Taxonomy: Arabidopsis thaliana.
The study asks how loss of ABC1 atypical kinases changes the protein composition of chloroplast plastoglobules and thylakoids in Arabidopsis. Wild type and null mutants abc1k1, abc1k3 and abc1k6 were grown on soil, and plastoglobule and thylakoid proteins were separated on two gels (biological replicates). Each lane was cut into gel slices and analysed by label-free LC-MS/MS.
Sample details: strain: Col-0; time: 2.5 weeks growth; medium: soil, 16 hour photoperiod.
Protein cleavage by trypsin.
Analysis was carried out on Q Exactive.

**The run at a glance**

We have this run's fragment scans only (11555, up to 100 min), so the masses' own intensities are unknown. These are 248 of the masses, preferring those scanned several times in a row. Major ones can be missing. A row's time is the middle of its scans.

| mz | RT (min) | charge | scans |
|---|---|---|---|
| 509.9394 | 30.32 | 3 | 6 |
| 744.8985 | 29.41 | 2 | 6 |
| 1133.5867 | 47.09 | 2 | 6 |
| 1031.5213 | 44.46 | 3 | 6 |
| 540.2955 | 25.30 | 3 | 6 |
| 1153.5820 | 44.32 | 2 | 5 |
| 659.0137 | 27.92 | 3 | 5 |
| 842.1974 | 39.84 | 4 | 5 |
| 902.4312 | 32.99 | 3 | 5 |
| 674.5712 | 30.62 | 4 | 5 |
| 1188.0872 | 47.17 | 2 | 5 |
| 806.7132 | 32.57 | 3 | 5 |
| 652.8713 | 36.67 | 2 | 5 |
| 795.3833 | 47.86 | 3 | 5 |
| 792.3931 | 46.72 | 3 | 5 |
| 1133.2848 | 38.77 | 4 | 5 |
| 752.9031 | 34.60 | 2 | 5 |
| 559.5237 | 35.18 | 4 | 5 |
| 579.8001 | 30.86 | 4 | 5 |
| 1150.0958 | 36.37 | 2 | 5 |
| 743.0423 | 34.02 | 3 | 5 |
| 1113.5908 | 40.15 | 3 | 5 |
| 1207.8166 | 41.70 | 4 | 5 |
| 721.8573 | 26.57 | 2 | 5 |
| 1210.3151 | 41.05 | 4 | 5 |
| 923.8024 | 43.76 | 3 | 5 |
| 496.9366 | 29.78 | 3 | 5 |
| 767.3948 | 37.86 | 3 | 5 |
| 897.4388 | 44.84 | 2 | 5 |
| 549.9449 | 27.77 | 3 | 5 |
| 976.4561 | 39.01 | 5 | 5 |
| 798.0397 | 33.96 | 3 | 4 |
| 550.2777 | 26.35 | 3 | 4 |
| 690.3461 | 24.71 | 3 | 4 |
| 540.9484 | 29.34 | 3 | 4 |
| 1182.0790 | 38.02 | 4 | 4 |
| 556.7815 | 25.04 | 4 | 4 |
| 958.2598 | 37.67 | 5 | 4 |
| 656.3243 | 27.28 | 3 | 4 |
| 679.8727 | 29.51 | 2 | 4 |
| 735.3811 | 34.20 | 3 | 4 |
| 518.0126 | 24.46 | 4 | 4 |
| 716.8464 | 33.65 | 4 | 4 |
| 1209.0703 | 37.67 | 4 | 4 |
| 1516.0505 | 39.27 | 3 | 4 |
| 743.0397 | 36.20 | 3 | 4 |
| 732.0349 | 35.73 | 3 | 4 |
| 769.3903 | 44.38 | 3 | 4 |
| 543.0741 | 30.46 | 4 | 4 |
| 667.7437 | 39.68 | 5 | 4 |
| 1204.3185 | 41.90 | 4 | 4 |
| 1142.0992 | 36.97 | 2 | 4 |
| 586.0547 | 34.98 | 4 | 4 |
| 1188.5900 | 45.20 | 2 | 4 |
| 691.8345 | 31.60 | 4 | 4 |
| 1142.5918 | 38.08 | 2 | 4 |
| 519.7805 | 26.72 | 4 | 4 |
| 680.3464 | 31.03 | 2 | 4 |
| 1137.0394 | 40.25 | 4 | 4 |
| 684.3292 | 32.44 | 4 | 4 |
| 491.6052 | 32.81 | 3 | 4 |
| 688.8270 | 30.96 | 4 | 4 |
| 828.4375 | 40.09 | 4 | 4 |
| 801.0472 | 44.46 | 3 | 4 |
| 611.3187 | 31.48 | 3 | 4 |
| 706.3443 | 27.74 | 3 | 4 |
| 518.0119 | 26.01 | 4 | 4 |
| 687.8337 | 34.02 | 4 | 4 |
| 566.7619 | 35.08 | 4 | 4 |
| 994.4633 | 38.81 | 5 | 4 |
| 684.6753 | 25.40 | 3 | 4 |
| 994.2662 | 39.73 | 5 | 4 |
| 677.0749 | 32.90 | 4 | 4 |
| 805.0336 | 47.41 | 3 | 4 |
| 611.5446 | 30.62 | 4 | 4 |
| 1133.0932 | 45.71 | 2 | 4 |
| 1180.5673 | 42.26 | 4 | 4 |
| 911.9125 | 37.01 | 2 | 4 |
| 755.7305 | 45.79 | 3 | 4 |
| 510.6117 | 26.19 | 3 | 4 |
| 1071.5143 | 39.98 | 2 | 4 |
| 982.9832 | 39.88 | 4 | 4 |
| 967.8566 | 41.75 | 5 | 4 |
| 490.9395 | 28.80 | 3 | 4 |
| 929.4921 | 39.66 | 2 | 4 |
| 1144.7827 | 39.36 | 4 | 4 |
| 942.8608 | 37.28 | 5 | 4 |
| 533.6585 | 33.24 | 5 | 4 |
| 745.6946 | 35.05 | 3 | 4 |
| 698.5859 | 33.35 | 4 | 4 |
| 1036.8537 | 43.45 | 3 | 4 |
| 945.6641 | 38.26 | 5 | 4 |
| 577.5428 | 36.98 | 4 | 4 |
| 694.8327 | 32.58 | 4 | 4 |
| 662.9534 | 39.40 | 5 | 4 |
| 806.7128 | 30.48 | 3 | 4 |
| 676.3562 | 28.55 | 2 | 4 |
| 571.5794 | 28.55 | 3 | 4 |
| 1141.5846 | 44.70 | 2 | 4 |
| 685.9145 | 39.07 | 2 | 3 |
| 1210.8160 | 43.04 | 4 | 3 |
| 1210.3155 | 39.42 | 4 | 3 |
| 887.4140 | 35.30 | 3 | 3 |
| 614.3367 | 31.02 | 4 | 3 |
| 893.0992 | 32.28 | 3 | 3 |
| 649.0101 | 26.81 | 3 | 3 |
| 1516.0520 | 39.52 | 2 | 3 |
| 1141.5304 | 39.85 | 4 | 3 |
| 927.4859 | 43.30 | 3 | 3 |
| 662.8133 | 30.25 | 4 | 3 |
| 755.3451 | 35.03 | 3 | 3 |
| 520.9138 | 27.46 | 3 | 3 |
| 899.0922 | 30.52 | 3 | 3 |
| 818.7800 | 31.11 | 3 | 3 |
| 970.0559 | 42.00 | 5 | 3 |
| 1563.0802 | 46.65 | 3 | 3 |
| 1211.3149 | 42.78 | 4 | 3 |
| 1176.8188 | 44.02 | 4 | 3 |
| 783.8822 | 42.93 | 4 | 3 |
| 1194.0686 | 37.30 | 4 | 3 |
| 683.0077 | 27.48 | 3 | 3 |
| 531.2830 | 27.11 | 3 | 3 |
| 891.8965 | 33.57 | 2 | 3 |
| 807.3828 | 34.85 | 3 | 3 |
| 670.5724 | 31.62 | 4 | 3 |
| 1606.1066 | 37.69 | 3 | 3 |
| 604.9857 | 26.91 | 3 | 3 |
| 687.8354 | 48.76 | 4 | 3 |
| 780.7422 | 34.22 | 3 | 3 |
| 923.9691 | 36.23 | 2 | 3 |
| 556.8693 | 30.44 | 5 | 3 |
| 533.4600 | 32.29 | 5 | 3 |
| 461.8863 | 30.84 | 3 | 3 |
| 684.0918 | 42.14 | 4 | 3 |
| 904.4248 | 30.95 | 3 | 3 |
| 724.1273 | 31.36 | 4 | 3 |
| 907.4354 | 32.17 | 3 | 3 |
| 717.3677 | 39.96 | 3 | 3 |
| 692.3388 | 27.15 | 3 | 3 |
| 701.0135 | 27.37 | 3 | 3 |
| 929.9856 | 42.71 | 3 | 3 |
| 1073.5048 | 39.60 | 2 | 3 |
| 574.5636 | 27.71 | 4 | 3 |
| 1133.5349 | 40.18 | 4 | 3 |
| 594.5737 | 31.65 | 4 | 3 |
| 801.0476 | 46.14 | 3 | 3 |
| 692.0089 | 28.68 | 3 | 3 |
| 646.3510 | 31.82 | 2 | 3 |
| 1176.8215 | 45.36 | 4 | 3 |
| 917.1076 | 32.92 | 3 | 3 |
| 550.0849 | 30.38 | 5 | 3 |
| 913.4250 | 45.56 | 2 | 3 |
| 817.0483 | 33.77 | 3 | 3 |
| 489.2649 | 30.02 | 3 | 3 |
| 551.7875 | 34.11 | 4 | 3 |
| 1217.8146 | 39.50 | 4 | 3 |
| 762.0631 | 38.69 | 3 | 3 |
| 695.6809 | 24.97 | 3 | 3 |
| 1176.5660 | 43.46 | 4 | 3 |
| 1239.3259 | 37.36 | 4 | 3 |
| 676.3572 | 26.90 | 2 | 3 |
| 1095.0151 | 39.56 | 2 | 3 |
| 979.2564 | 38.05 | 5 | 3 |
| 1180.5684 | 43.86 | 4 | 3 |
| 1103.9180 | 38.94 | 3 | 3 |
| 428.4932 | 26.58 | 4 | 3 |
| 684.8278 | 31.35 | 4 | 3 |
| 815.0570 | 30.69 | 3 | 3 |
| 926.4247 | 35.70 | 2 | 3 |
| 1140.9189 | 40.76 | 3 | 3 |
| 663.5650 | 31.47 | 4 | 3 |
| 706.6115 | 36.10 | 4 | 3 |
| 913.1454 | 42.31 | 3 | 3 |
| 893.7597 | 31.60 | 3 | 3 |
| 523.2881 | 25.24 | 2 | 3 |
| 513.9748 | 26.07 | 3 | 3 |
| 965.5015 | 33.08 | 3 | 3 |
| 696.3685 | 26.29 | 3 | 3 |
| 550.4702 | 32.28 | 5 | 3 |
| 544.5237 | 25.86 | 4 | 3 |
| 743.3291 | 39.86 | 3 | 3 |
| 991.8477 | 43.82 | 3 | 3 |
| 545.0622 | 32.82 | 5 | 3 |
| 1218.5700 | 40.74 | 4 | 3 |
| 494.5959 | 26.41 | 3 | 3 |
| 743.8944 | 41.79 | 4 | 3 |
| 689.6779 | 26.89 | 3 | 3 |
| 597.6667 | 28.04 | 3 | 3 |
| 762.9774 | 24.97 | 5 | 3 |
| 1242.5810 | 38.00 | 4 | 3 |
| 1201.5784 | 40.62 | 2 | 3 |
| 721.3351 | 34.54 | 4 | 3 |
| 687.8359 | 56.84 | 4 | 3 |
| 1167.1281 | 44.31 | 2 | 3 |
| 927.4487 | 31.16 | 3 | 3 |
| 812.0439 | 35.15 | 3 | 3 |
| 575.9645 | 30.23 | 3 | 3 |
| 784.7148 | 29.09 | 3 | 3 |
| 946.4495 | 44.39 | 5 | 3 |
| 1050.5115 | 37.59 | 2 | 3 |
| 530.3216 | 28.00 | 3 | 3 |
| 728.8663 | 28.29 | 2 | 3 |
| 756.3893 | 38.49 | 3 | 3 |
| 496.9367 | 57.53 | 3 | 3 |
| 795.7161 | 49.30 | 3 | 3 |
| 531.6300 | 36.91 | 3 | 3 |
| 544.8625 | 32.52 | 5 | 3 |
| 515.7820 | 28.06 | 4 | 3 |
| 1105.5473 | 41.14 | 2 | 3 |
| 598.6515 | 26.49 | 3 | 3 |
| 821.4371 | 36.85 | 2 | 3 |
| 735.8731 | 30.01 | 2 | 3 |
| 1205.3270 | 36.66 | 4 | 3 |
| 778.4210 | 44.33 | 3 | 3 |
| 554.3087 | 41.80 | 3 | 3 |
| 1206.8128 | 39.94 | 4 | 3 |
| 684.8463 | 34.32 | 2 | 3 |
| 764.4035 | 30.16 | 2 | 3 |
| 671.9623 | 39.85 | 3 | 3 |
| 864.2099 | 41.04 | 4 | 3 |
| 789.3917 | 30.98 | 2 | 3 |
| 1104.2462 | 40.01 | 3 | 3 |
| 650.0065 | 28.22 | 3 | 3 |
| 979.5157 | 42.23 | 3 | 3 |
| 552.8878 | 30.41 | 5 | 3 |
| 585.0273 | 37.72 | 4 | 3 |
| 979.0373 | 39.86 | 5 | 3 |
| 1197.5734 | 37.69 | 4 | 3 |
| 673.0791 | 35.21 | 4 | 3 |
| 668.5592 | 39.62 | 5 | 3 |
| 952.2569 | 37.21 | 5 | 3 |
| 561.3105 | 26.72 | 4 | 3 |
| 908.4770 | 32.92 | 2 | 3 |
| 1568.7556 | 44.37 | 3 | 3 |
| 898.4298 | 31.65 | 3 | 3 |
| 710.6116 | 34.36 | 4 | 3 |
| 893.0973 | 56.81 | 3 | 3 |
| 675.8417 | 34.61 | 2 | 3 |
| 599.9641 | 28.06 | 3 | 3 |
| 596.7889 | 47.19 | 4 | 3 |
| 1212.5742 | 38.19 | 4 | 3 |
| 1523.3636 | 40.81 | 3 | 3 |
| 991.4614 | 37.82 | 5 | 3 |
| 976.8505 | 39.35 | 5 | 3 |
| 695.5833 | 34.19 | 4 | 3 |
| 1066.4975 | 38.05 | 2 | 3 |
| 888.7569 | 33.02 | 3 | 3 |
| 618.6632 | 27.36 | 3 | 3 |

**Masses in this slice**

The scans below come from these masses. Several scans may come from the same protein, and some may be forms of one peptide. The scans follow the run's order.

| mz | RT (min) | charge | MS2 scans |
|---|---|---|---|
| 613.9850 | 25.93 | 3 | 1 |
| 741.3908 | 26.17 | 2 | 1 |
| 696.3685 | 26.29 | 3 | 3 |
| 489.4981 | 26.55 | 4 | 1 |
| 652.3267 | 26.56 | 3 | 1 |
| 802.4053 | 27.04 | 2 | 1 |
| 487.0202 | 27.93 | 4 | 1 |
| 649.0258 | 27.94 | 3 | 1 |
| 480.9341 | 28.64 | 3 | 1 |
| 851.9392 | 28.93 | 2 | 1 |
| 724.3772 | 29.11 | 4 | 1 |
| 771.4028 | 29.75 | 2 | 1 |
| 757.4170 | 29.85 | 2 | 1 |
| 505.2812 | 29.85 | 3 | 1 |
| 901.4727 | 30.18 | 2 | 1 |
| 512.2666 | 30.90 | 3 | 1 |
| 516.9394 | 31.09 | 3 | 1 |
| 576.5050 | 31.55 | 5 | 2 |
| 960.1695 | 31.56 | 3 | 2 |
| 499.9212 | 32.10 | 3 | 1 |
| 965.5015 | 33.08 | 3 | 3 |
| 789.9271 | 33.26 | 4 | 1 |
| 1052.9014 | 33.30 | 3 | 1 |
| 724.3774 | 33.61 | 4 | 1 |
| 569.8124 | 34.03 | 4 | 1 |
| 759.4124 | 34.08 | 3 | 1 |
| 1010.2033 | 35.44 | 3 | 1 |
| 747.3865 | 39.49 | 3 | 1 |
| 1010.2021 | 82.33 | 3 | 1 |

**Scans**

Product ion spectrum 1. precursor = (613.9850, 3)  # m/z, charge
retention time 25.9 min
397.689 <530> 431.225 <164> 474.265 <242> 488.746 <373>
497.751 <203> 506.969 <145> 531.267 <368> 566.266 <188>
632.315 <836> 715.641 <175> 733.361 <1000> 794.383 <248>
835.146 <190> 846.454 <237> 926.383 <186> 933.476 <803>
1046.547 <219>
Likeliest peptide: DLGKGGHELSLTTGNAGGR
Chance of being right: 90%
Alternatives: none close
From: Superoxide dismutase [Cu-Zn] 2, chloroplastic (CSD2, O78310)
Peaks accounted for:
mz,ion
397.689,b8 2+
488.746,b10-H2O 2+
497.751,b10 2+
531.267,y6
632.315,y7
733.361,y8
794.383,b8
846.454,y9
933.476,y10
1046.547,y11

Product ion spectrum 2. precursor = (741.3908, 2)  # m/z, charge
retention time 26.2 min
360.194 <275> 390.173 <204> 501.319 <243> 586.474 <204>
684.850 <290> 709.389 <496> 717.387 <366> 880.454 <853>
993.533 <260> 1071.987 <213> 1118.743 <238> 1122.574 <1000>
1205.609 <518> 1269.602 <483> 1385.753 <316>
Likeliest peptide: IVM(ox)ELYTDKTPR
Chance of being right: 99%
Alternatives: none close
From: Peptidyl-prolyl cis-trans isomerase CYP18-3 (CYP18-3, P34790)
Peaks accounted for:
mz,ion
360.194,b3
501.319,y4
684.850,y11 2+
709.389,p-CH4SO 2+
717.387,y6
880.454,y7
993.533,y8
1122.574,y9
1205.609,y10-CH4SO
1269.602,y10

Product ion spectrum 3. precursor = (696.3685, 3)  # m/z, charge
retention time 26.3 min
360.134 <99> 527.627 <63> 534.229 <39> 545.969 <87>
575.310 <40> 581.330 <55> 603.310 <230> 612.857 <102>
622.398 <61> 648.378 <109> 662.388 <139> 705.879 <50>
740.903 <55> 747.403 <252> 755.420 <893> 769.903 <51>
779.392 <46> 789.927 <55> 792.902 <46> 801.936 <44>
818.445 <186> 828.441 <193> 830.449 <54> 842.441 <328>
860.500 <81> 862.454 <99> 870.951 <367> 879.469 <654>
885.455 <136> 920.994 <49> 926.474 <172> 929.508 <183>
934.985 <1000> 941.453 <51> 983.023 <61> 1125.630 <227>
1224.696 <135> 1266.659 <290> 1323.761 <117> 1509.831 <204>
Likeliest peptide: VGSSSGKPTKPVVVADC(pam)GQLS
Chance of being right: 40%
Alternatives: another sequence or form, 60%
From: Peptidyl-prolyl cis-trans isomerase CYP18-3 (CYP18-3, P34790), if the peptide is right
Peaks accounted for:
mz,ion
360.134,internal C(pam)GQ
581.330,internal PVVVAD
603.310,b7
612.857,b13 2+
622.398,internal PTKPVV
662.388,b14 2+
755.420,b16 2+
842.441,b17 2+
870.951,b18 2+
926.474,b19-NH3 2+
929.508,b10
934.985,b19 2+
1125.630,b12
1224.696,b13
1323.761,b14
1509.831,b16

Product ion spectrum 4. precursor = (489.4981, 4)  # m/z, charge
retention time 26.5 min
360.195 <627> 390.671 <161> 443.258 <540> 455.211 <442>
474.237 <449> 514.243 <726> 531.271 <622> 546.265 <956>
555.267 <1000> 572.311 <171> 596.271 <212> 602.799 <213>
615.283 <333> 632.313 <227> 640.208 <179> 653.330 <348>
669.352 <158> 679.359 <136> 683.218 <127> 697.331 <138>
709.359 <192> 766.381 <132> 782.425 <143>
Relative to scan 1, this peptide measures about 115.03 Da heavier. The peaks in common include that scan's y6 and y7. Moved by the same mass, divided by the ion's charge: scan 1's b8 2+ to 455.211 (b9 2+ here), b10 2+ to 555.267 (b11 2+ here).
Likeliest peptide: DDLGKGGHELSLTTGNAGGR
Chance of being right: 90%
Alternatives: none close
From: Superoxide dismutase [Cu-Zn] 2, chloroplastic (CSD2, O78310)
Peaks accounted for:
mz,ion
360.195,y4
455.211,b9 2+
474.237,y5
514.243,y6-NH3
531.271,y6
546.265,b11-H2O 2+
555.267,b11 2+
602.799,b12-H2O 2+
615.283,y7-NH3
632.313,y7
653.330,b13-H2O 2+

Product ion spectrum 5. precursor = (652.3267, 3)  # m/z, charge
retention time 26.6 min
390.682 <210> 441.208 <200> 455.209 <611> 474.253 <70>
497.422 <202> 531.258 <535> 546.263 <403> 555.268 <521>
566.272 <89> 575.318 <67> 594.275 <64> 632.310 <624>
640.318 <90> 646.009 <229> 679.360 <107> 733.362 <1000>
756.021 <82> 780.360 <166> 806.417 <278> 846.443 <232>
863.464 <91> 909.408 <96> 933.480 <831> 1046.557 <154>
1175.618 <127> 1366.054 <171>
Same neutral mass as scan 4, in a different charge state and at about the same time. Shared peaks include that scan's b9 2+, b11 2+, y6 and y7.
Likeliest peptide: DDLGKGGHELSLTTGNAGGR
Chance of being right: 90%
Alternatives: none close
From: Superoxide dismutase [Cu-Zn] 2, chloroplastic (CSD2, O78310)
Peaks accounted for:
mz,ion
390.682,b8 2+
455.209,b9 2+
531.258,y6
546.263,b11-H2O 2+
555.268,b11 2+
632.310,y7
733.362,y8
780.360,b8
806.417,y17 2+
846.443,y9
909.408,b9
933.480,y10
1046.557,y11
1175.618,y12

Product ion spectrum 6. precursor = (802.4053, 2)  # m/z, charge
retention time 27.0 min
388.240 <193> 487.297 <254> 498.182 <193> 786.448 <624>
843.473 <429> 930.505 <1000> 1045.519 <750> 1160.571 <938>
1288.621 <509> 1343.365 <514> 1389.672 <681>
Likeliest peptide: TLTQDDSGPTTVNVR
Chance of being right: 99%
Alternatives: none close
From: Superoxide dismutase [Cu-Zn] 2, chloroplastic (CSD2, O78310)
Peaks accounted for:
mz,ion
388.240,y3
487.297,y4
786.448,y7
843.473,y8
930.505,y9
1045.519,y10
1160.571,y11
1288.621,y12
1389.672,y13

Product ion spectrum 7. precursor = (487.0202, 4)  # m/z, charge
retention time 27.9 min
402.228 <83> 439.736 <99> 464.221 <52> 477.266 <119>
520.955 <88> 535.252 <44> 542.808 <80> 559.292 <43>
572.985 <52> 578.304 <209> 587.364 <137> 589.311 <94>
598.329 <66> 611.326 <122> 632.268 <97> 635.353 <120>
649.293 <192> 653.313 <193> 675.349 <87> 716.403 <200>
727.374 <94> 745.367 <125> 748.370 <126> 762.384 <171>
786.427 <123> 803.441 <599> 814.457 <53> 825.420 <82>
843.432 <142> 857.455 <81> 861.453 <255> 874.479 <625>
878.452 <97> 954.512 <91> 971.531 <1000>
Likeliest peptide: LVGDKYANLPASEIRGNK
Chance of being right: 99%
Alternatives: none close
From: Fatty-acid-binding protein 1 (FAP1, Q9M1X2)
Peaks accounted for:
mz,ion
402.228,y7 2+
477.266,y9-H2O 2+
520.955,y14 3+
542.808,y10 2+
559.292,y15 3+
578.304,y16 3+
587.364,y5
611.326,y17 3+
635.353,y12 2+
716.403,y6
727.374,b14-H2O 2+
803.441,y7
814.457,b15 2+
843.432,b8-H2O
857.455,y8-NH3
861.453,b8
874.479,y8
954.512,y9-NH3
971.531,y9

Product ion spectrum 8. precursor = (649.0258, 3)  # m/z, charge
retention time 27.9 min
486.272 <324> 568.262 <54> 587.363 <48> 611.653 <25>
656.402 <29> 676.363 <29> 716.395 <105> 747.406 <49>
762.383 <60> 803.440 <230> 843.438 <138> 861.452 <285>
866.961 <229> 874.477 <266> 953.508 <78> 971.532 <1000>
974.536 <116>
The same neutral mass as scan 7, in a different charge state and at about the same time. Shared peaks include scan 7's b8, y5, y7, y8 and y9.
Likeliest peptide: LVGDKYANLPASEIRGNK
Chance of being right: 99%
Alternatives: none close
From: Fatty-acid-binding protein 1 (FAP1, Q9M1X2)
Peaks accounted for:
mz,ion
486.272,y9 2+
587.363,y5
676.363,b6
747.406,b7
803.440,y7
843.438,b8-H2O
861.452,b8
866.961,y16 2+
874.477,y8
953.508,y9-H2O
971.532,y9
974.536,b9

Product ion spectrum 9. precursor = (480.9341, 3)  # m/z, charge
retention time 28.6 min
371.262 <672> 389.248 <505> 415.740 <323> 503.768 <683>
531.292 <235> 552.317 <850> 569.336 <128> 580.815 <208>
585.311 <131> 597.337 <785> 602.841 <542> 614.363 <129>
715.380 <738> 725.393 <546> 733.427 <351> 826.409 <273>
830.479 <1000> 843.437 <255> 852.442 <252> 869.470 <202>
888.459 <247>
Likeliest peptide: RLTPEQYYITR selected as M+1
Chance of being right: 80%
Alternatives: another sequence or form, 20%
From: Peptide methionine sulfoxide reductase B1, chloroplastic (MSRB1, Q9C8M2), if the peptide is right
Peaks accounted for:
mz,ion
389.248,y3
552.317,y4
597.337,b5
715.380,y5
725.393,b6
826.409,y6-NH3
843.437,y6
888.459,b7

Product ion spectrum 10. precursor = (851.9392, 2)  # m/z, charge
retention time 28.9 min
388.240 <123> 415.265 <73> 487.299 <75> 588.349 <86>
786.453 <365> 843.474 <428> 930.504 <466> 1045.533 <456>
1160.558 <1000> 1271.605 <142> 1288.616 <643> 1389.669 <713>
Against scan 6, this peptide measures about 99.07 Da heavier. The peaks in common include scan 6's y4, y7, y8, y9, y10, y11, y12 and y13.
Likeliest peptide: VTLTQDDSGPTTVNVR
Chance of being right: 99%
Alternatives: none close
From: Superoxide dismutase [Cu-Zn] 2, chloroplastic (CSD2, O78310)
Peaks accounted for:
mz,ion
487.299,y4
588.349,y5
786.453,y7
843.474,y8
930.504,y9
1045.533,y10
1160.558,y11
1288.616,y12
1389.669,y13

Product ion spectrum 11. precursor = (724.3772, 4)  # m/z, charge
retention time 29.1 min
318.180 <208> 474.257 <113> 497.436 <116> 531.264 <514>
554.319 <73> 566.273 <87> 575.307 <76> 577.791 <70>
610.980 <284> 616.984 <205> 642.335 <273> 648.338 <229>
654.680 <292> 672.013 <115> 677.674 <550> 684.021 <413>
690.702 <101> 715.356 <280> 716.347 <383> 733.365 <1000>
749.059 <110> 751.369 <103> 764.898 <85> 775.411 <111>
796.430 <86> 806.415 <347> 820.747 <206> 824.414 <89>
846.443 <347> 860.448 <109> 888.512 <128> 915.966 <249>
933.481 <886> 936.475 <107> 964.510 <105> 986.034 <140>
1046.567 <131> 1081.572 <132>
Likeliest peptide: no reliable match

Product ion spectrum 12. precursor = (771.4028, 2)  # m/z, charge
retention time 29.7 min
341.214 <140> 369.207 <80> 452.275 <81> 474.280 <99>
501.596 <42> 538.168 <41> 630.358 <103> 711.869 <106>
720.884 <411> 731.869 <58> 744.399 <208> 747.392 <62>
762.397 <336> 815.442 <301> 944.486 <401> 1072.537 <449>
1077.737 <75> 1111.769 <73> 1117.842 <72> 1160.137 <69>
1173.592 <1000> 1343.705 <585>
Likeliest peptide: TPGLTQEANGVAIDR
Chance of being right: 99%
Alternatives: none close
From: Beta carbonic anhydrase 5, chloroplastic (BCA5, Q94CE3)
Peaks accounted for:
mz,ion
369.207,b4
630.358,y6
711.869,y14-H2O 2+
720.884,y14 2+
744.399,y7
762.397,p-H2O 2+
815.442,y8
944.486,y9
1072.537,y10
1173.592,y11
1343.705,y13

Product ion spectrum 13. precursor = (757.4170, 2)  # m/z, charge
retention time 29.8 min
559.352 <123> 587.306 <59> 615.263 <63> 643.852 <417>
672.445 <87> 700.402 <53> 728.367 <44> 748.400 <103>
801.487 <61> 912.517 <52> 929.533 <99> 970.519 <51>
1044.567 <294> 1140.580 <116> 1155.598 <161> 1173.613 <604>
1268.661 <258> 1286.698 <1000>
Likeliest peptide: NILEDQELKNAVK
Chance of being right: 99%
Alternatives: none close
From: Monothiol glutaredoxin-S15, mitochondrial (GRXS15, Q8LBK6)
Peaks accounted for:
mz,ion
559.352,y5
587.306,y10 2+
643.852,y11 2+
672.445,y6
700.402,y12 2+
748.400,p-H2O 2+
801.487,y7
912.517,y8-NH3
929.533,y8
1044.567,y9
1155.598,y10-H2O
1173.613,y10
1268.661,b11
1286.698,y11

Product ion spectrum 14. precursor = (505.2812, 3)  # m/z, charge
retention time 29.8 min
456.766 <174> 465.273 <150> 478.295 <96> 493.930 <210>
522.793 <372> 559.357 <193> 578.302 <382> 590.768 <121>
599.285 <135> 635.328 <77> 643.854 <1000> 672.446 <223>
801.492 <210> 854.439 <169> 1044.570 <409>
The same neutral mass as scan 13, in a different charge state and at about the same time. Shared peaks include that scan's y5, y6, y7, y9 and y11 2+.
Likeliest peptide: NILEDQELKNAVK
Chance of being right: 99%
Alternatives: none close
From: Monothiol glutaredoxin-S15, mitochondrial (GRXS15, Q8LBK6)
Peaks accounted for:
mz,ion
456.766,y8-NH3 2+
465.273,y8 2+
522.793,y9 2+
559.357,y5
578.302,y10-H2O 2+
635.328,y11-NH3 2+
643.854,y11 2+
672.446,y6
801.492,y7
1044.570,y9

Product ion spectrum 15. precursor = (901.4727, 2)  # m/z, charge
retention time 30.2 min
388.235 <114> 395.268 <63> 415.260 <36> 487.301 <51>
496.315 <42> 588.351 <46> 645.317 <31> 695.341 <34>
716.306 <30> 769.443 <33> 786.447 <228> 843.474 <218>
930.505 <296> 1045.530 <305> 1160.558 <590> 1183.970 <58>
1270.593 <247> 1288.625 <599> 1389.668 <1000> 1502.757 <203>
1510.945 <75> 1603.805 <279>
Compared with scan 10, the neutral mass is about 99.07 Da heavier. Recurring here: scan 10's y5, y7, y8, y9, y10, y11, y12 and y13.
Likeliest peptide: VVTLTQDDSGPTTVNVR
Chance of being right: 99%
Alternatives: none close
From: Superoxide dismutase [Cu-Zn] 2, chloroplastic (CSD2, O78310)
Peaks accounted for:
mz,ion
388.235,y3
395.268,b4-H2O
415.260,internal VTLT
487.301,y4
496.315,b5-H2O
588.351,y5
695.341,y13 2+
786.447,y7
843.474,y8
930.505,y9
1045.530,y10
1160.558,y11
1288.625,y12
1389.668,y13
1502.757,y14
1603.805,y15

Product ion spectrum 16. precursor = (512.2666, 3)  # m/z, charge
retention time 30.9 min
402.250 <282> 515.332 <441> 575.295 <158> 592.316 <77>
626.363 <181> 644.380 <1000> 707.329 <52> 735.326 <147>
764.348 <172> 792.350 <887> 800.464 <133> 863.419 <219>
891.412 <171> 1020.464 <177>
Likeliest peptide: VRDFGC(cam)GVELINR
Chance of being right: 99%
Alternatives: none close
From: Probable pterin-4-alpha-carbinolamine dehydratase, chloroplastic (ATP1, Q9LU63)
Peaks accounted for:
mz,ion
402.250,y3
515.332,y4
575.295,b5
626.363,y5-H2O
644.380,y5
707.329,a6
735.326,b6
792.350,b7
800.464,y7
863.419,a8
891.412,b8
1020.464,b9

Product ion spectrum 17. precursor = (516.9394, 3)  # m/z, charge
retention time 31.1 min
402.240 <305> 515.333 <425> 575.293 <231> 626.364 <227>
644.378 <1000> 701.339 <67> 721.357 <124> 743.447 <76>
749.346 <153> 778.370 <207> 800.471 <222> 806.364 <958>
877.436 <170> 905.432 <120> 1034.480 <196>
Compared with scan 16, this peptide measures about 14.02 Da heavier. Recurring here: scan 16's b5, y4, y5 and y7. Shifted by that mass: that scan's b6 to 749.346, b7 to 806.364, b8 to 905.432, b9 to 1034.480.
Likeliest peptide: VRDFGC(pam)GVELINR
Chance of being right: 85%
Alternatives: another sequence or form, 15%
From: Probable pterin-4-alpha-carbinolamine dehydratase, chloroplastic (ATP1, Q9LU63)
Peaks accounted for:
mz,ion
515.333,y4
575.293,b5
626.364,y5-H2O
644.378,y5
743.447,y6
749.346,b6
778.370,a7
800.471,y7
806.364,b7
877.436,a8
905.432,b8
1034.480,b9

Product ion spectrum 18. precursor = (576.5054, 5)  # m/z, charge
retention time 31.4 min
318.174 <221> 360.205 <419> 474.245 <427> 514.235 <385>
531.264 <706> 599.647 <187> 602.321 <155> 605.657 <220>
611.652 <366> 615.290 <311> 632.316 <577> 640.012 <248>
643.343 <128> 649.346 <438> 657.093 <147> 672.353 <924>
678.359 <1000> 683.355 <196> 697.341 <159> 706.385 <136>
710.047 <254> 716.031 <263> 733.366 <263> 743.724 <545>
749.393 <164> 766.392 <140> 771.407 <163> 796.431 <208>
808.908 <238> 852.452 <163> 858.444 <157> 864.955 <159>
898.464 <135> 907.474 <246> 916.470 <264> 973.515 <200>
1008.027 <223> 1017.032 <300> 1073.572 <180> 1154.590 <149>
Against scan 4, this peptide measures about 923.53 Da heavier. Recurring here: scan 4's y5, y6 and y7. Moved by the same mass, divided by the ion's charge: scan 4's b11 2+ to 1017.032 (b19 2+ here).
Likeliest peptide: AFVVHELKDDLGKGGHELSLTTGNAGGR
Chance of being right: 90%
Alternatives: none close
From: Superoxide dismutase [Cu-Zn] 2, chloroplastic (CSD2, O78310)
Peaks accounted for:
mz,ion
474.245,y5
514.235,y6-NH3
531.264,y6
611.652,b17 3+
615.290,y7-NH3
632.316,y7
649.346,b18 3+
678.359,b19 3+
683.355,b6
733.366,y8
852.452,b16 2+
973.515,b18 2+
1008.027,b19-H2O 2+
1017.032,b19 2+
1073.572,b20 2+
1154.590,b10

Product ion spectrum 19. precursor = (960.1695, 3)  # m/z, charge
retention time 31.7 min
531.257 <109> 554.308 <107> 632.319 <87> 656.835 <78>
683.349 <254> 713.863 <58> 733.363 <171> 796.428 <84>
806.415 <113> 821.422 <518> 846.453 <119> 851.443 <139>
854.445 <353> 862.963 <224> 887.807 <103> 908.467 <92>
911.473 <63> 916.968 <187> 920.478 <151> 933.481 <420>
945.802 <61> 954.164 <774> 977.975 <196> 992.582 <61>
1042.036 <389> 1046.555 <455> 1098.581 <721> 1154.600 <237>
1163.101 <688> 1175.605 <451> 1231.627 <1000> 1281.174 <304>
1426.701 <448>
The same neutral mass as scan 18, at another charge and at about the same time. Shared peaks include scan 18's b6, b10, y6, y7 and y8.
Likeliest peptide: AFVVHELKDDLGKGGHELSLTTGNAGGR
Chance of being right: 99%
Alternatives: none close
From: Superoxide dismutase [Cu-Zn] 2, chloroplastic (CSD2, O78310)
Peaks accounted for:
mz,ion
531.257,y6
554.308,b5
632.319,y7
656.835,y13 2+
683.349,b6
713.863,y15 2+
733.363,y8
796.428,b7
806.415,y17 2+
846.453,y9
854.445,y18-NH3 2+
862.963,y18 2+
908.467,b17-NH3 2+
911.473,y19-H2O 2+
916.968,b17 2+
920.478,y19 2+
933.481,y10
954.164,p-H2O 3+
977.975,y20 2+
1042.036,y21 2+
1046.555,y11
1098.581,y22 2+
1154.600,b10
1163.101,y23 2+
1175.605,y12
1231.627,y24 2+
1281.174,y25 2+
1426.701,y15

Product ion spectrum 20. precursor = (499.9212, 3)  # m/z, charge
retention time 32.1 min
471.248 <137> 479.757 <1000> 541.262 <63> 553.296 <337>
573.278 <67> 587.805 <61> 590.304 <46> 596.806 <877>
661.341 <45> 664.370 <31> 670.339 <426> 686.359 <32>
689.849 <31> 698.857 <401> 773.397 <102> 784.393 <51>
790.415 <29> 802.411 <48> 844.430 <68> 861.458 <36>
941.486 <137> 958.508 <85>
Likeliest peptide: TGFSFPASIGDSRR
Chance of being right: 99%
Alternatives: none close
From: Fatty-acid-binding protein 1 (FAP1, Q9M1X2)
Peaks accounted for:
mz,ion
471.248,y9-NH3 2+
479.757,y9 2+
541.262,internal PASIGD
553.296,y10 2+
573.278,y5-NH3
587.805,y11-H2O 2+
590.304,y5
596.806,y11 2+
661.341,y12-H2O 2+
670.339,y12 2+
686.359,y6-NH3
689.849,y13-H2O 2+
698.857,y13 2+
773.397,y7-NH3
790.415,y7
844.430,y8-NH3
861.458,y8
941.486,y9-NH3
958.508,y9

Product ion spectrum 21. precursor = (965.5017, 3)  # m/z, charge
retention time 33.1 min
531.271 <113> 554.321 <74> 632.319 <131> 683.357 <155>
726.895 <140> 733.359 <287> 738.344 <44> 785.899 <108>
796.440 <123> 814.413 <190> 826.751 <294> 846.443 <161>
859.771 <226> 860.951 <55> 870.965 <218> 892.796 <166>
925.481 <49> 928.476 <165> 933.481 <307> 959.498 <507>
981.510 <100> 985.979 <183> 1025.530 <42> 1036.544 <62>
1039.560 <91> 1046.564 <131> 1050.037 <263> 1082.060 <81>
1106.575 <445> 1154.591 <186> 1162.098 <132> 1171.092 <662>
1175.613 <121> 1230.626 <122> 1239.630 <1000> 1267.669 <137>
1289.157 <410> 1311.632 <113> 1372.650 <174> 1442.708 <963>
Relative to scan 18, the neutral mass is about 15.99 Da heavier. Shared peaks include scan 18's b6, b10, y6, y7 and y8. Moved by the same mass, divided by the ion's charge: scan 18's b18 2+ to 981.510.
Likeliest peptide: AFVVHELKDDLGKGGH(ox)ELSLTTGNAGGR
Chance of being right: 70%
Alternatives: another sequence or form, 30%
From: Superoxide dismutase [Cu-Zn] 2, chloroplastic (CSD2, O78310), if the peptide is right
Peaks accounted for:
mz,ion
531.271,y6
554.321,b5
632.319,y7
683.357,b6
726.895,b13 2+
733.359,y8
785.899,y16 2+
796.440,b7
814.413,y17 2+
846.443,y9
859.771,y25 3+
870.965,y18 2+
892.796,y26 3+
928.476,y19 2+
933.481,y10
959.498,p-H2O 3+
981.510,b18 2+
985.979,y20 2+
1039.560,b9
1046.564,y11
1050.037,y21 2+
1106.575,y22 2+
1154.591,b10
1162.098,y23-H2O 2+
1171.092,y23 2+
1175.613,y12
1230.626,y24-H2O 2+
1239.630,y24 2+
1267.669,b11
1289.157,y25 2+
1311.632,y13-NH3
1442.708,y15

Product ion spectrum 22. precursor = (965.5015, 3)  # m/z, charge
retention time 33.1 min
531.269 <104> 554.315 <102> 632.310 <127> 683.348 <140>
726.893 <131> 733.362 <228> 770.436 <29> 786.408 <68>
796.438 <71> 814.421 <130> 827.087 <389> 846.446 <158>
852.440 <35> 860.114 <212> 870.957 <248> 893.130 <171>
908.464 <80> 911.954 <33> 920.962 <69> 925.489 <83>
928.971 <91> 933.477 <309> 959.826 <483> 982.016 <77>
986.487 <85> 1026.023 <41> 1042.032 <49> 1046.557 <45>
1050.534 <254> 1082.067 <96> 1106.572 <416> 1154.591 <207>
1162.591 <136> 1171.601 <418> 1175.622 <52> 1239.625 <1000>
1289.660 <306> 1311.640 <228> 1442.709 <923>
Against scan 18, the neutral mass is about 15.99 Da heavier. Recurring here: that scan's b6, b10, y6, y7 and y8.
Likeliest peptide: AFVVHELKDDLGKGGH(ox)ELSLTTGNAGGR
Chance of being right: 70%
Alternatives: another sequence or form, 30%
From: Superoxide dismutase [Cu-Zn] 2, chloroplastic (CSD2, O78310), if the peptide is right
Peaks accounted for:
mz,ion
531.269,y6
554.315,b5
632.310,y7
683.348,b6
726.893,b13 2+
733.362,y8
796.438,b7
814.421,y17 2+
846.446,y9
870.957,y18 2+
933.477,y10
959.826,p-NH3 3+
1046.557,y11
1106.572,y22 2+
1154.591,b10
1162.591,y23-NH3 2+
1175.622,y12
1239.625,y24 2+
1311.640,y13-NH3
1442.709,y15

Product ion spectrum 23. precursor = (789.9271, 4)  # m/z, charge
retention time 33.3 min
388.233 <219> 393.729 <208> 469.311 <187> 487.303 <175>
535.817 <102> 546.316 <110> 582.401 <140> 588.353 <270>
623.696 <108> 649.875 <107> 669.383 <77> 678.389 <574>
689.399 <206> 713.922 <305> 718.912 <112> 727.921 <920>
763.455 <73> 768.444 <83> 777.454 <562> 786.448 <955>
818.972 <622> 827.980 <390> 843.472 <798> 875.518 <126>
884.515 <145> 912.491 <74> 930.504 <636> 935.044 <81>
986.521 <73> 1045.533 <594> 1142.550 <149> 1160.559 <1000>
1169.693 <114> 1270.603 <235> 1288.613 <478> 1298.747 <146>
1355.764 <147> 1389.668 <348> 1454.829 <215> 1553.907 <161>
Relative to scan 15, this peptide measures about 1354.75 Da heavier. The peaks in common include that scan's y5, y7, y8, y9, y10, y11, y12 and y13.
Likeliest peptide: KAVAVLKGTSDVEGVVTLTQDDSGPTTVNVR
Chance of being right: 99%
Alternatives: none close
From: Superoxide dismutase [Cu-Zn] 2, chloroplastic (CSD2, O78310)
Peaks accounted for:
mz,ion
388.233,y3
393.729,y7 2+
469.311,b5
487.303,y4
535.817,b11 2+
582.401,b6
588.353,y5
623.696,b19 3+
649.875,b13 2+
669.383,b14-H2O 2+
678.389,b14 2+
689.399,y6
718.912,b15-H2O 2+
727.921,b15 2+
768.444,y7-H2O
777.454,b16 2+
786.448,y7
818.972,b17-H2O 2+
827.980,b17 2+
843.472,y8
875.518,b18-H2O 2+
884.515,b18 2+
912.491,y9-H2O
930.504,y9
935.044,b19 2+
986.521,y29 3+
1045.533,y10
1142.550,y11-H2O
1160.559,y11
1169.693,b12
1270.603,y12-H2O
1288.613,y12
1298.747,b13
1355.764,b14
1389.668,y13
1454.829,b15
1553.907,b16

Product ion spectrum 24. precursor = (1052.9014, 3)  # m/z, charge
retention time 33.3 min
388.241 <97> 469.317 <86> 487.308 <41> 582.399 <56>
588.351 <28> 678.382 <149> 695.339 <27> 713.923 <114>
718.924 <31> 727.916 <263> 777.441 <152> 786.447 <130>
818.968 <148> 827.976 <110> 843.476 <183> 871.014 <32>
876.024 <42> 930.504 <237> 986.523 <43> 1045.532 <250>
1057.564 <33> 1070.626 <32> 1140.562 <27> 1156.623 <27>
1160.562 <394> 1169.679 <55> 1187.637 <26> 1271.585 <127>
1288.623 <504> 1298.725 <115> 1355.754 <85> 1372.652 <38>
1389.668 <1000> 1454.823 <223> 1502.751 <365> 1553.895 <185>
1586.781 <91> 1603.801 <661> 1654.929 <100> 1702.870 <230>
The same neutral mass as scan 23, in a different charge state and at about the same time. Recurring here: that scan's y7, y8, y9, y10, y11, y12, y13 and y29 3+.
Likeliest peptide: KAVAVLKGTSDVEGVVTLTQDDSGPTTVNVR
Chance of being right: 99%
Alternatives: none close
From: Superoxide dismutase [Cu-Zn] 2, chloroplastic (CSD2, O78310)
Peaks accounted for:
mz,ion
469.317,b5
487.308,y4
582.399,b6
588.351,y5
678.382,b14 2+
695.339,y13 2+
727.916,b15 2+
777.441,b16 2+
786.447,y7
818.968,b17-H2O 2+
827.976,b17 2+
843.476,y8
930.504,y9
986.523,y29 3+
1045.532,y10
1070.626,b11
1160.562,y11
1169.679,b12
1271.585,y12-NH3
1288.623,y12
1298.725,b13
1355.754,b14
1372.652,y13-NH3
1389.668,y13
1454.823,b15
1502.751,y14
1553.895,b16
1586.781,y15-NH3
1603.801,y15
1654.929,b17
1702.870,y16

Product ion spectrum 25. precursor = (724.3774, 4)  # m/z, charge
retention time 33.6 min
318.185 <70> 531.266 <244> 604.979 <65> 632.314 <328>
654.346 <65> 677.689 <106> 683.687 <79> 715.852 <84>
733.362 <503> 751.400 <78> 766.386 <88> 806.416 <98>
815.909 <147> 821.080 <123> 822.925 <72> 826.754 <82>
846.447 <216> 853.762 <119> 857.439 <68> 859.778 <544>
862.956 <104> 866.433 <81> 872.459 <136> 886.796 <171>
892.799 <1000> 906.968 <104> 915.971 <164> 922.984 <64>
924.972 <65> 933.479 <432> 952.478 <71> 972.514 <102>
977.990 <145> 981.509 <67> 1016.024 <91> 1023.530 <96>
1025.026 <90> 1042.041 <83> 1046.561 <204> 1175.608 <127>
Compared with scan 18, the neutral mass is about 15.99 Da heavier. Recurring here: that scan's y6, y7 and y8. Moved by the same mass, divided by the ion's charge: scan 18's b18 2+ to 981.509, b19 2+ to 1025.026, b19 3+ to 683.687.
Likeliest peptide: AFVVH(ox)ELKDDLGKGGHELSLTTGNAGGR
Chance of being right: 70%
Alternatives: another sequence or form, 30%
From: Superoxide dismutase [Cu-Zn] 2, chloroplastic (CSD2, O78310), if the peptide is right
Peaks accounted for:
mz,ion
318.185,b3
531.266,y6
632.314,y7
683.687,b19 3+
733.362,y8
806.416,y17 2+
826.754,y24 3+
846.447,y9
859.778,y25 3+
862.956,y18 2+
892.799,y26 3+
915.971,b17-H2O 2+
924.972,b17 2+
933.479,y10
972.514,b18-H2O 2+
977.990,y20 2+
981.509,b18 2+
1016.024,b19-H2O 2+
1025.026,b19 2+
1042.041,y21 2+
1046.561,y11
1175.608,y12

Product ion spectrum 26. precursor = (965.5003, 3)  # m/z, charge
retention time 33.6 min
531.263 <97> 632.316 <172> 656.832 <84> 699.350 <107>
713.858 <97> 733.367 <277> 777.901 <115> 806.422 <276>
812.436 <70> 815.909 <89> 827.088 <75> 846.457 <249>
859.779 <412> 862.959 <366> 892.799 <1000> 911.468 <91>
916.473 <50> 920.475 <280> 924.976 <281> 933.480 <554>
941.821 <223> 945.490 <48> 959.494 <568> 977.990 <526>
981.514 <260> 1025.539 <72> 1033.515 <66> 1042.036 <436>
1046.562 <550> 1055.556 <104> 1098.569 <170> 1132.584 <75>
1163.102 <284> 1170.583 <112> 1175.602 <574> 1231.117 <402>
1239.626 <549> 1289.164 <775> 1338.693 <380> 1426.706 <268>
Relative to scan 18, this peptide measures about 15.99 Da heavier. The peaks in common include that scan's y6, y7 and y8. Shifted by that mass, divided by the ion's charge: that scan's b6 to 699.350, b10 to 1170.583, b18 2+ to 981.514.
Likeliest peptide: AFVVH(ox)ELKDDLGKGGHELSLTTGNAGGR
Chance of being right: 90%
Alternatives: none close
From: Superoxide dismutase [Cu-Zn] 2, chloroplastic (CSD2, O78310)
Peaks accounted for:
mz,ion
531.263,y6
632.316,y7
656.832,y13 2+
699.350,b6
713.858,y15 2+
733.367,y8
777.901,y16 2+
806.422,y17 2+
812.436,b7
846.457,y9
859.779,y25 3+
862.959,y18 2+
892.799,y26 3+
911.468,y19-H2O 2+
920.475,y19 2+
924.976,b17 2+
933.480,y10
941.821,y27 3+
959.494,p-H2O 3+
977.990,y20 2+
981.514,b18 2+
1033.515,y21-NH3 2+
1042.036,y21 2+
1046.562,y11
1055.556,b9
1098.569,y22 2+
1163.102,y23 2+
1170.583,b10
1175.602,y12
1231.117,y24-NH3 2+
1239.626,y24 2+
1289.164,y25 2+
1338.693,y26 2+
1426.706,y15

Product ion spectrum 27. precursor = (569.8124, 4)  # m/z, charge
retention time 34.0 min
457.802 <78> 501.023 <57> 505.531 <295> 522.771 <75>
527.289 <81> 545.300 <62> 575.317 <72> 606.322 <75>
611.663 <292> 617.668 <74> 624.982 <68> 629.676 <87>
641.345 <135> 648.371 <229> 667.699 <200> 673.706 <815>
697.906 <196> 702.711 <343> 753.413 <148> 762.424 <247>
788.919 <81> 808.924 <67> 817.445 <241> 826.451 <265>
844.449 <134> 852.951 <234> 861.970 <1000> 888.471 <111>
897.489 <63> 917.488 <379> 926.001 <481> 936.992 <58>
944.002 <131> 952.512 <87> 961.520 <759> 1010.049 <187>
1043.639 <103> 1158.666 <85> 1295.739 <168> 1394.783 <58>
Likeliest peptide: VASPAQAQEVHDELRKWLAK
Chance of being right: 99%
Alternatives: none close
From: Triosephosphate isomerase, cytosolic (CTIMC, P48491)
Peaks accounted for:
mz,ion
457.802,y7 2+
527.289,y18 4+
617.668,y15 3+
641.345,y16 3+
648.371,y10 2+
673.706,y17 3+
697.906,y11 2+
702.711,y18 3+
753.413,y12-H2O 2+
762.424,y12 2+
817.445,y13-H2O 2+
826.451,y13 2+
861.970,y14 2+
917.488,y15-NH3 2+
926.001,y15 2+
952.512,y16-H2O 2+
961.520,y16 2+
1010.049,y17 2+
1043.639,y8
1158.666,y9
1295.739,y10
1394.783,y11

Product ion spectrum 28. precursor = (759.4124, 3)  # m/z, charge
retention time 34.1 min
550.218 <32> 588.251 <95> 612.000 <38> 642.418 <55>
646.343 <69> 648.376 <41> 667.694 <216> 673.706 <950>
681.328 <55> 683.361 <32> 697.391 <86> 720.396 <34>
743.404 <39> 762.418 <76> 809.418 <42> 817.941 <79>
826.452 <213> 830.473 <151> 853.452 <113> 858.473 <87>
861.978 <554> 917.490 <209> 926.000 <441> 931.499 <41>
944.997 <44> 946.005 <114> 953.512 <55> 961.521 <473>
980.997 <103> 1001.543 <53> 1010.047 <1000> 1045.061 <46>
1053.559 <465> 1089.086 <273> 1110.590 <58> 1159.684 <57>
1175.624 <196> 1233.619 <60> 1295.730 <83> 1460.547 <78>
Same neutral mass as scan 27, in a different charge state and at about the same time. Recurring here: that scan's y10, y10 2+, y12 2+, y13 2+, y14 2+, y15 2+, y16 2+ and y17 2+.
Likeliest peptide: VASPAQAQEVHDELRKWLAK
Chance of being right: 90%
Alternatives: none close
From: Triosephosphate isomerase, cytosolic (CTIMC, P48491)
Peaks accounted for:
mz,ion
648.376,y10 2+
762.418,y12 2+
817.941,y13-NH3 2+
826.452,y13 2+
853.452,y14-NH3 2+
861.978,y14 2+
917.490,y15-NH3 2+
926.000,y15 2+
961.521,y16 2+
1001.543,y17-NH3 2+
1010.047,y17 2+
1045.061,y18-NH3 2+
1053.559,y18 2+
1089.086,y19 2+
1295.730,y10

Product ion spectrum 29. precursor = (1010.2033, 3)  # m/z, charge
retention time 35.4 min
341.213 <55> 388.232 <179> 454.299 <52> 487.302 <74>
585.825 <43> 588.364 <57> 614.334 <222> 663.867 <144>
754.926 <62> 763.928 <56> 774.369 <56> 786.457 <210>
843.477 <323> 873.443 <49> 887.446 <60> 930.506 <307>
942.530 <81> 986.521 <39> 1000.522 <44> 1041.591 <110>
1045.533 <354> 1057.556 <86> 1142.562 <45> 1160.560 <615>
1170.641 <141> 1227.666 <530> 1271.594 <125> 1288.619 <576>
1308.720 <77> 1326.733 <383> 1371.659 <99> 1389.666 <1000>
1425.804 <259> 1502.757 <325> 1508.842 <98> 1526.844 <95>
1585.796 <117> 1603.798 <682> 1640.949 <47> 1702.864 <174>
Compared with scan 23, the neutral mass is about 128.09 Da lighter. The peaks in common include scan 23's y7, y8, y9, y10, y11, y12, y13 and y29 3+. Shifted by that mass, divided by the ion's charge: that scan's b12 to 1041.591 (b11 here), b13 to 1170.641 (b12 here), b13 2+ to 585.825 (b12 2+ here), b14 to 1227.666 (b13 here), b14 2+ to 614.334 (b13 2+ here).
Likeliest peptide: AVAVLKGTSDVEGVVTLTQDDSGPTTVNVR
Chance of being right: 99%
Alternatives: none close
From: Superoxide dismutase [Cu-Zn] 2, chloroplastic (CSD2, O78310)
Peaks accounted for:
mz,ion
388.232,y3
487.302,y4
585.825,b12 2+
614.334,b13 2+
663.867,b14 2+
754.926,b16-H2O 2+
763.928,b16 2+
786.457,y7
843.477,y8
930.506,y9
942.530,b10
986.521,y29 3+
1041.591,b11
1045.533,y10
1160.560,y11
1170.641,b12
1227.666,b13
1271.594,y12-NH3
1288.619,y12
1308.720,b14-H2O
1326.733,b14
1371.659,y13-H2O
1389.666,y13
1425.804,b15
1502.757,y14
1508.842,b16-H2O
1526.844,b16
1585.796,y15-H2O
1603.798,y15
1702.864,y16

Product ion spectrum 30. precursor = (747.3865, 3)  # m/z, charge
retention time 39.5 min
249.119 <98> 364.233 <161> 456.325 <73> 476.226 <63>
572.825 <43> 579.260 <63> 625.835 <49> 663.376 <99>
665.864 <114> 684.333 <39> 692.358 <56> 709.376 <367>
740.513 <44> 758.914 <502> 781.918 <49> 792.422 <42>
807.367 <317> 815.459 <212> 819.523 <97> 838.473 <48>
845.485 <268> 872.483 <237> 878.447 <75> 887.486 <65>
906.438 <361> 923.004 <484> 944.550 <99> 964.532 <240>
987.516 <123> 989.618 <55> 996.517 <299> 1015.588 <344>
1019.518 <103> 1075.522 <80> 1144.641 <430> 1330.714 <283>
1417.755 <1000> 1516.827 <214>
Likeliest peptide: TFM(ox)TNLVSWEAVSARLEAAK
Chance of being right: 99%
Alternatives: none close
From: Superoxide dismutase [Fe] 1, chloroplastic (FSD1, P21276)
Peaks accounted for:
mz,ion
249.119,b2
572.825,y11 2+
665.864,y12 2+
709.376,y13 2+
758.914,y14 2+
815.459,y15 2+
845.485,y8
872.483,y16 2+
923.004,y17 2+
944.550,y9
987.516,y18-H2O 2+
996.517,y18 2+
1015.588,y10
1144.641,y11
1330.714,y12
1417.755,y13
1516.827,y14

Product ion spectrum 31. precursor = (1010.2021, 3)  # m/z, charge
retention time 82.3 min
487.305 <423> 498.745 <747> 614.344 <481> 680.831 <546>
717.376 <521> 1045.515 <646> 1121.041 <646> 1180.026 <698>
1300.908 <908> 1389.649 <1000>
Same precursor as scan 29, but 47 min later. The peaks in common include scan 29's b13 2+, y4, y10 and y13.
Likeliest peptide: AVAVLKGTSDVEGVVTLTQDDSGPTTVNVR
Chance of being right: 60%
Alternatives: another sequence or form, 40%
From: Superoxide dismutase [Cu-Zn] 2, chloroplastic (CSD2, O78310), if the peptide is right
Peaks accounted for:
mz,ion
487.305,y4
614.344,b13 2+
1045.515,y10
1389.649,y13

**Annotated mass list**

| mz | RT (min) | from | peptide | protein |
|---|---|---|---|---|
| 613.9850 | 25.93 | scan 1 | DLGKGGHELSLTTGNAGGR | CSD2 |
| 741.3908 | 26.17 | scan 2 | IVM(ox)ELYTDKTPR | CYP18-3 |
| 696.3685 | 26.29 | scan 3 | VGSSSGKPTKPVVVADC(pam)GQLS (only a guess) | CYP18-3, if the peptide is right |
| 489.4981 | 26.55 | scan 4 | DDLGKGGHELSLTTGNAGGR | CSD2 |
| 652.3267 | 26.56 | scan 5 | DDLGKGGHELSLTTGNAGGR | CSD2 |
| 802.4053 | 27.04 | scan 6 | TLTQDDSGPTTVNVR | CSD2 |
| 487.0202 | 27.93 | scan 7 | LVGDKYANLPASEIRGNK | FAP1 |
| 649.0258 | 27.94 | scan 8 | LVGDKYANLPASEIRGNK | FAP1 |
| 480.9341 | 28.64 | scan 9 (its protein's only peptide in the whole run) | RLTPEQYYITR selected as M+1 (uncertain) | MSRB1, if the peptide is right (rests on one peptide) |
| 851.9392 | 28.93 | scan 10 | VTLTQDDSGPTTVNVR | CSD2 |
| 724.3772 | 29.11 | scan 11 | unlabelled | - |
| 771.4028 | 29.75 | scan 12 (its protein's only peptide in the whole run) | TPGLTQEANGVAIDR | BCA5 (rests on one peptide) |
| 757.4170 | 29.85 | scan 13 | NILEDQELKNAVK | GRXS15 |
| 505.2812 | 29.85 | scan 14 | NILEDQELKNAVK | GRXS15 |
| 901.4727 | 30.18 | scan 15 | VVTLTQDDSGPTTVNVR | CSD2 |
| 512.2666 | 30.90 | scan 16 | VRDFGC(cam)GVELINR | ATP1 |
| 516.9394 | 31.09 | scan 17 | VRDFGC(pam)GVELINR | ATP1 |
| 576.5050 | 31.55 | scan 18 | AFVVHELKDDLGKGGHELSLTTGNAGGR | CSD2 |
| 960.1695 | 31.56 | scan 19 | AFVVHELKDDLGKGGHELSLTTGNAGGR | CSD2 |
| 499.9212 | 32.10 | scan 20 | TGFSFPASIGDSRR | FAP1 |
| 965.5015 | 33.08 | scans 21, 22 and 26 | AFVVH(ox)ELKDDLGKGGHELSLTTGNAGGR | CSD2 |
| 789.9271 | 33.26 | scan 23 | KAVAVLKGTSDVEGVVTLTQDDSGPTTVNVR | CSD2 |
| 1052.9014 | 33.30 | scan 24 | KAVAVLKGTSDVEGVVTLTQDDSGPTTVNVR | CSD2 |
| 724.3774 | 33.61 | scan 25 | AFVVH(ox)ELKDDLGKGGHELSLTTGNAGGR (uncertain) | CSD2, if the peptide is right |
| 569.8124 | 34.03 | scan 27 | VASPAQAQEVHDELRKWLAK | CTIMC |
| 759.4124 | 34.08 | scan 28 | VASPAQAQEVHDELRKWLAK | CTIMC |
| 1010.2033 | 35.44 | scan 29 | AVAVLKGTSDVEGVVTLTQDDSGPTTVNVR | CSD2 |
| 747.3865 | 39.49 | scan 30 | TFM(ox)TNLVSWEAVSARLEAAK | FSD1 |
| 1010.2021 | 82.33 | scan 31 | AVAVLKGTSDVEGVVTLTQDDSGPTTVNVR (uncertain) | CSD2, if the peptide is right |

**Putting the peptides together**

- Scans 1, 4, 5, 6, 10, 15, 18, 19, 23, 24, 26 and 29: 8 peptides of Superoxide dismutase [Cu-Zn] 2, chloroplastic (CSD2, O78310). These scans cover residues 66-96 and 178-205 of its 216 residues. Scans 21, 22, 25 and 31 may belong here too.
- Scans 7, 8 and 20: 2 peptides of Fatty-acid-binding protein 1 (FAP1, Q9M1X2). These scans cover residues 83-96 and 130-147 of its 279 residues.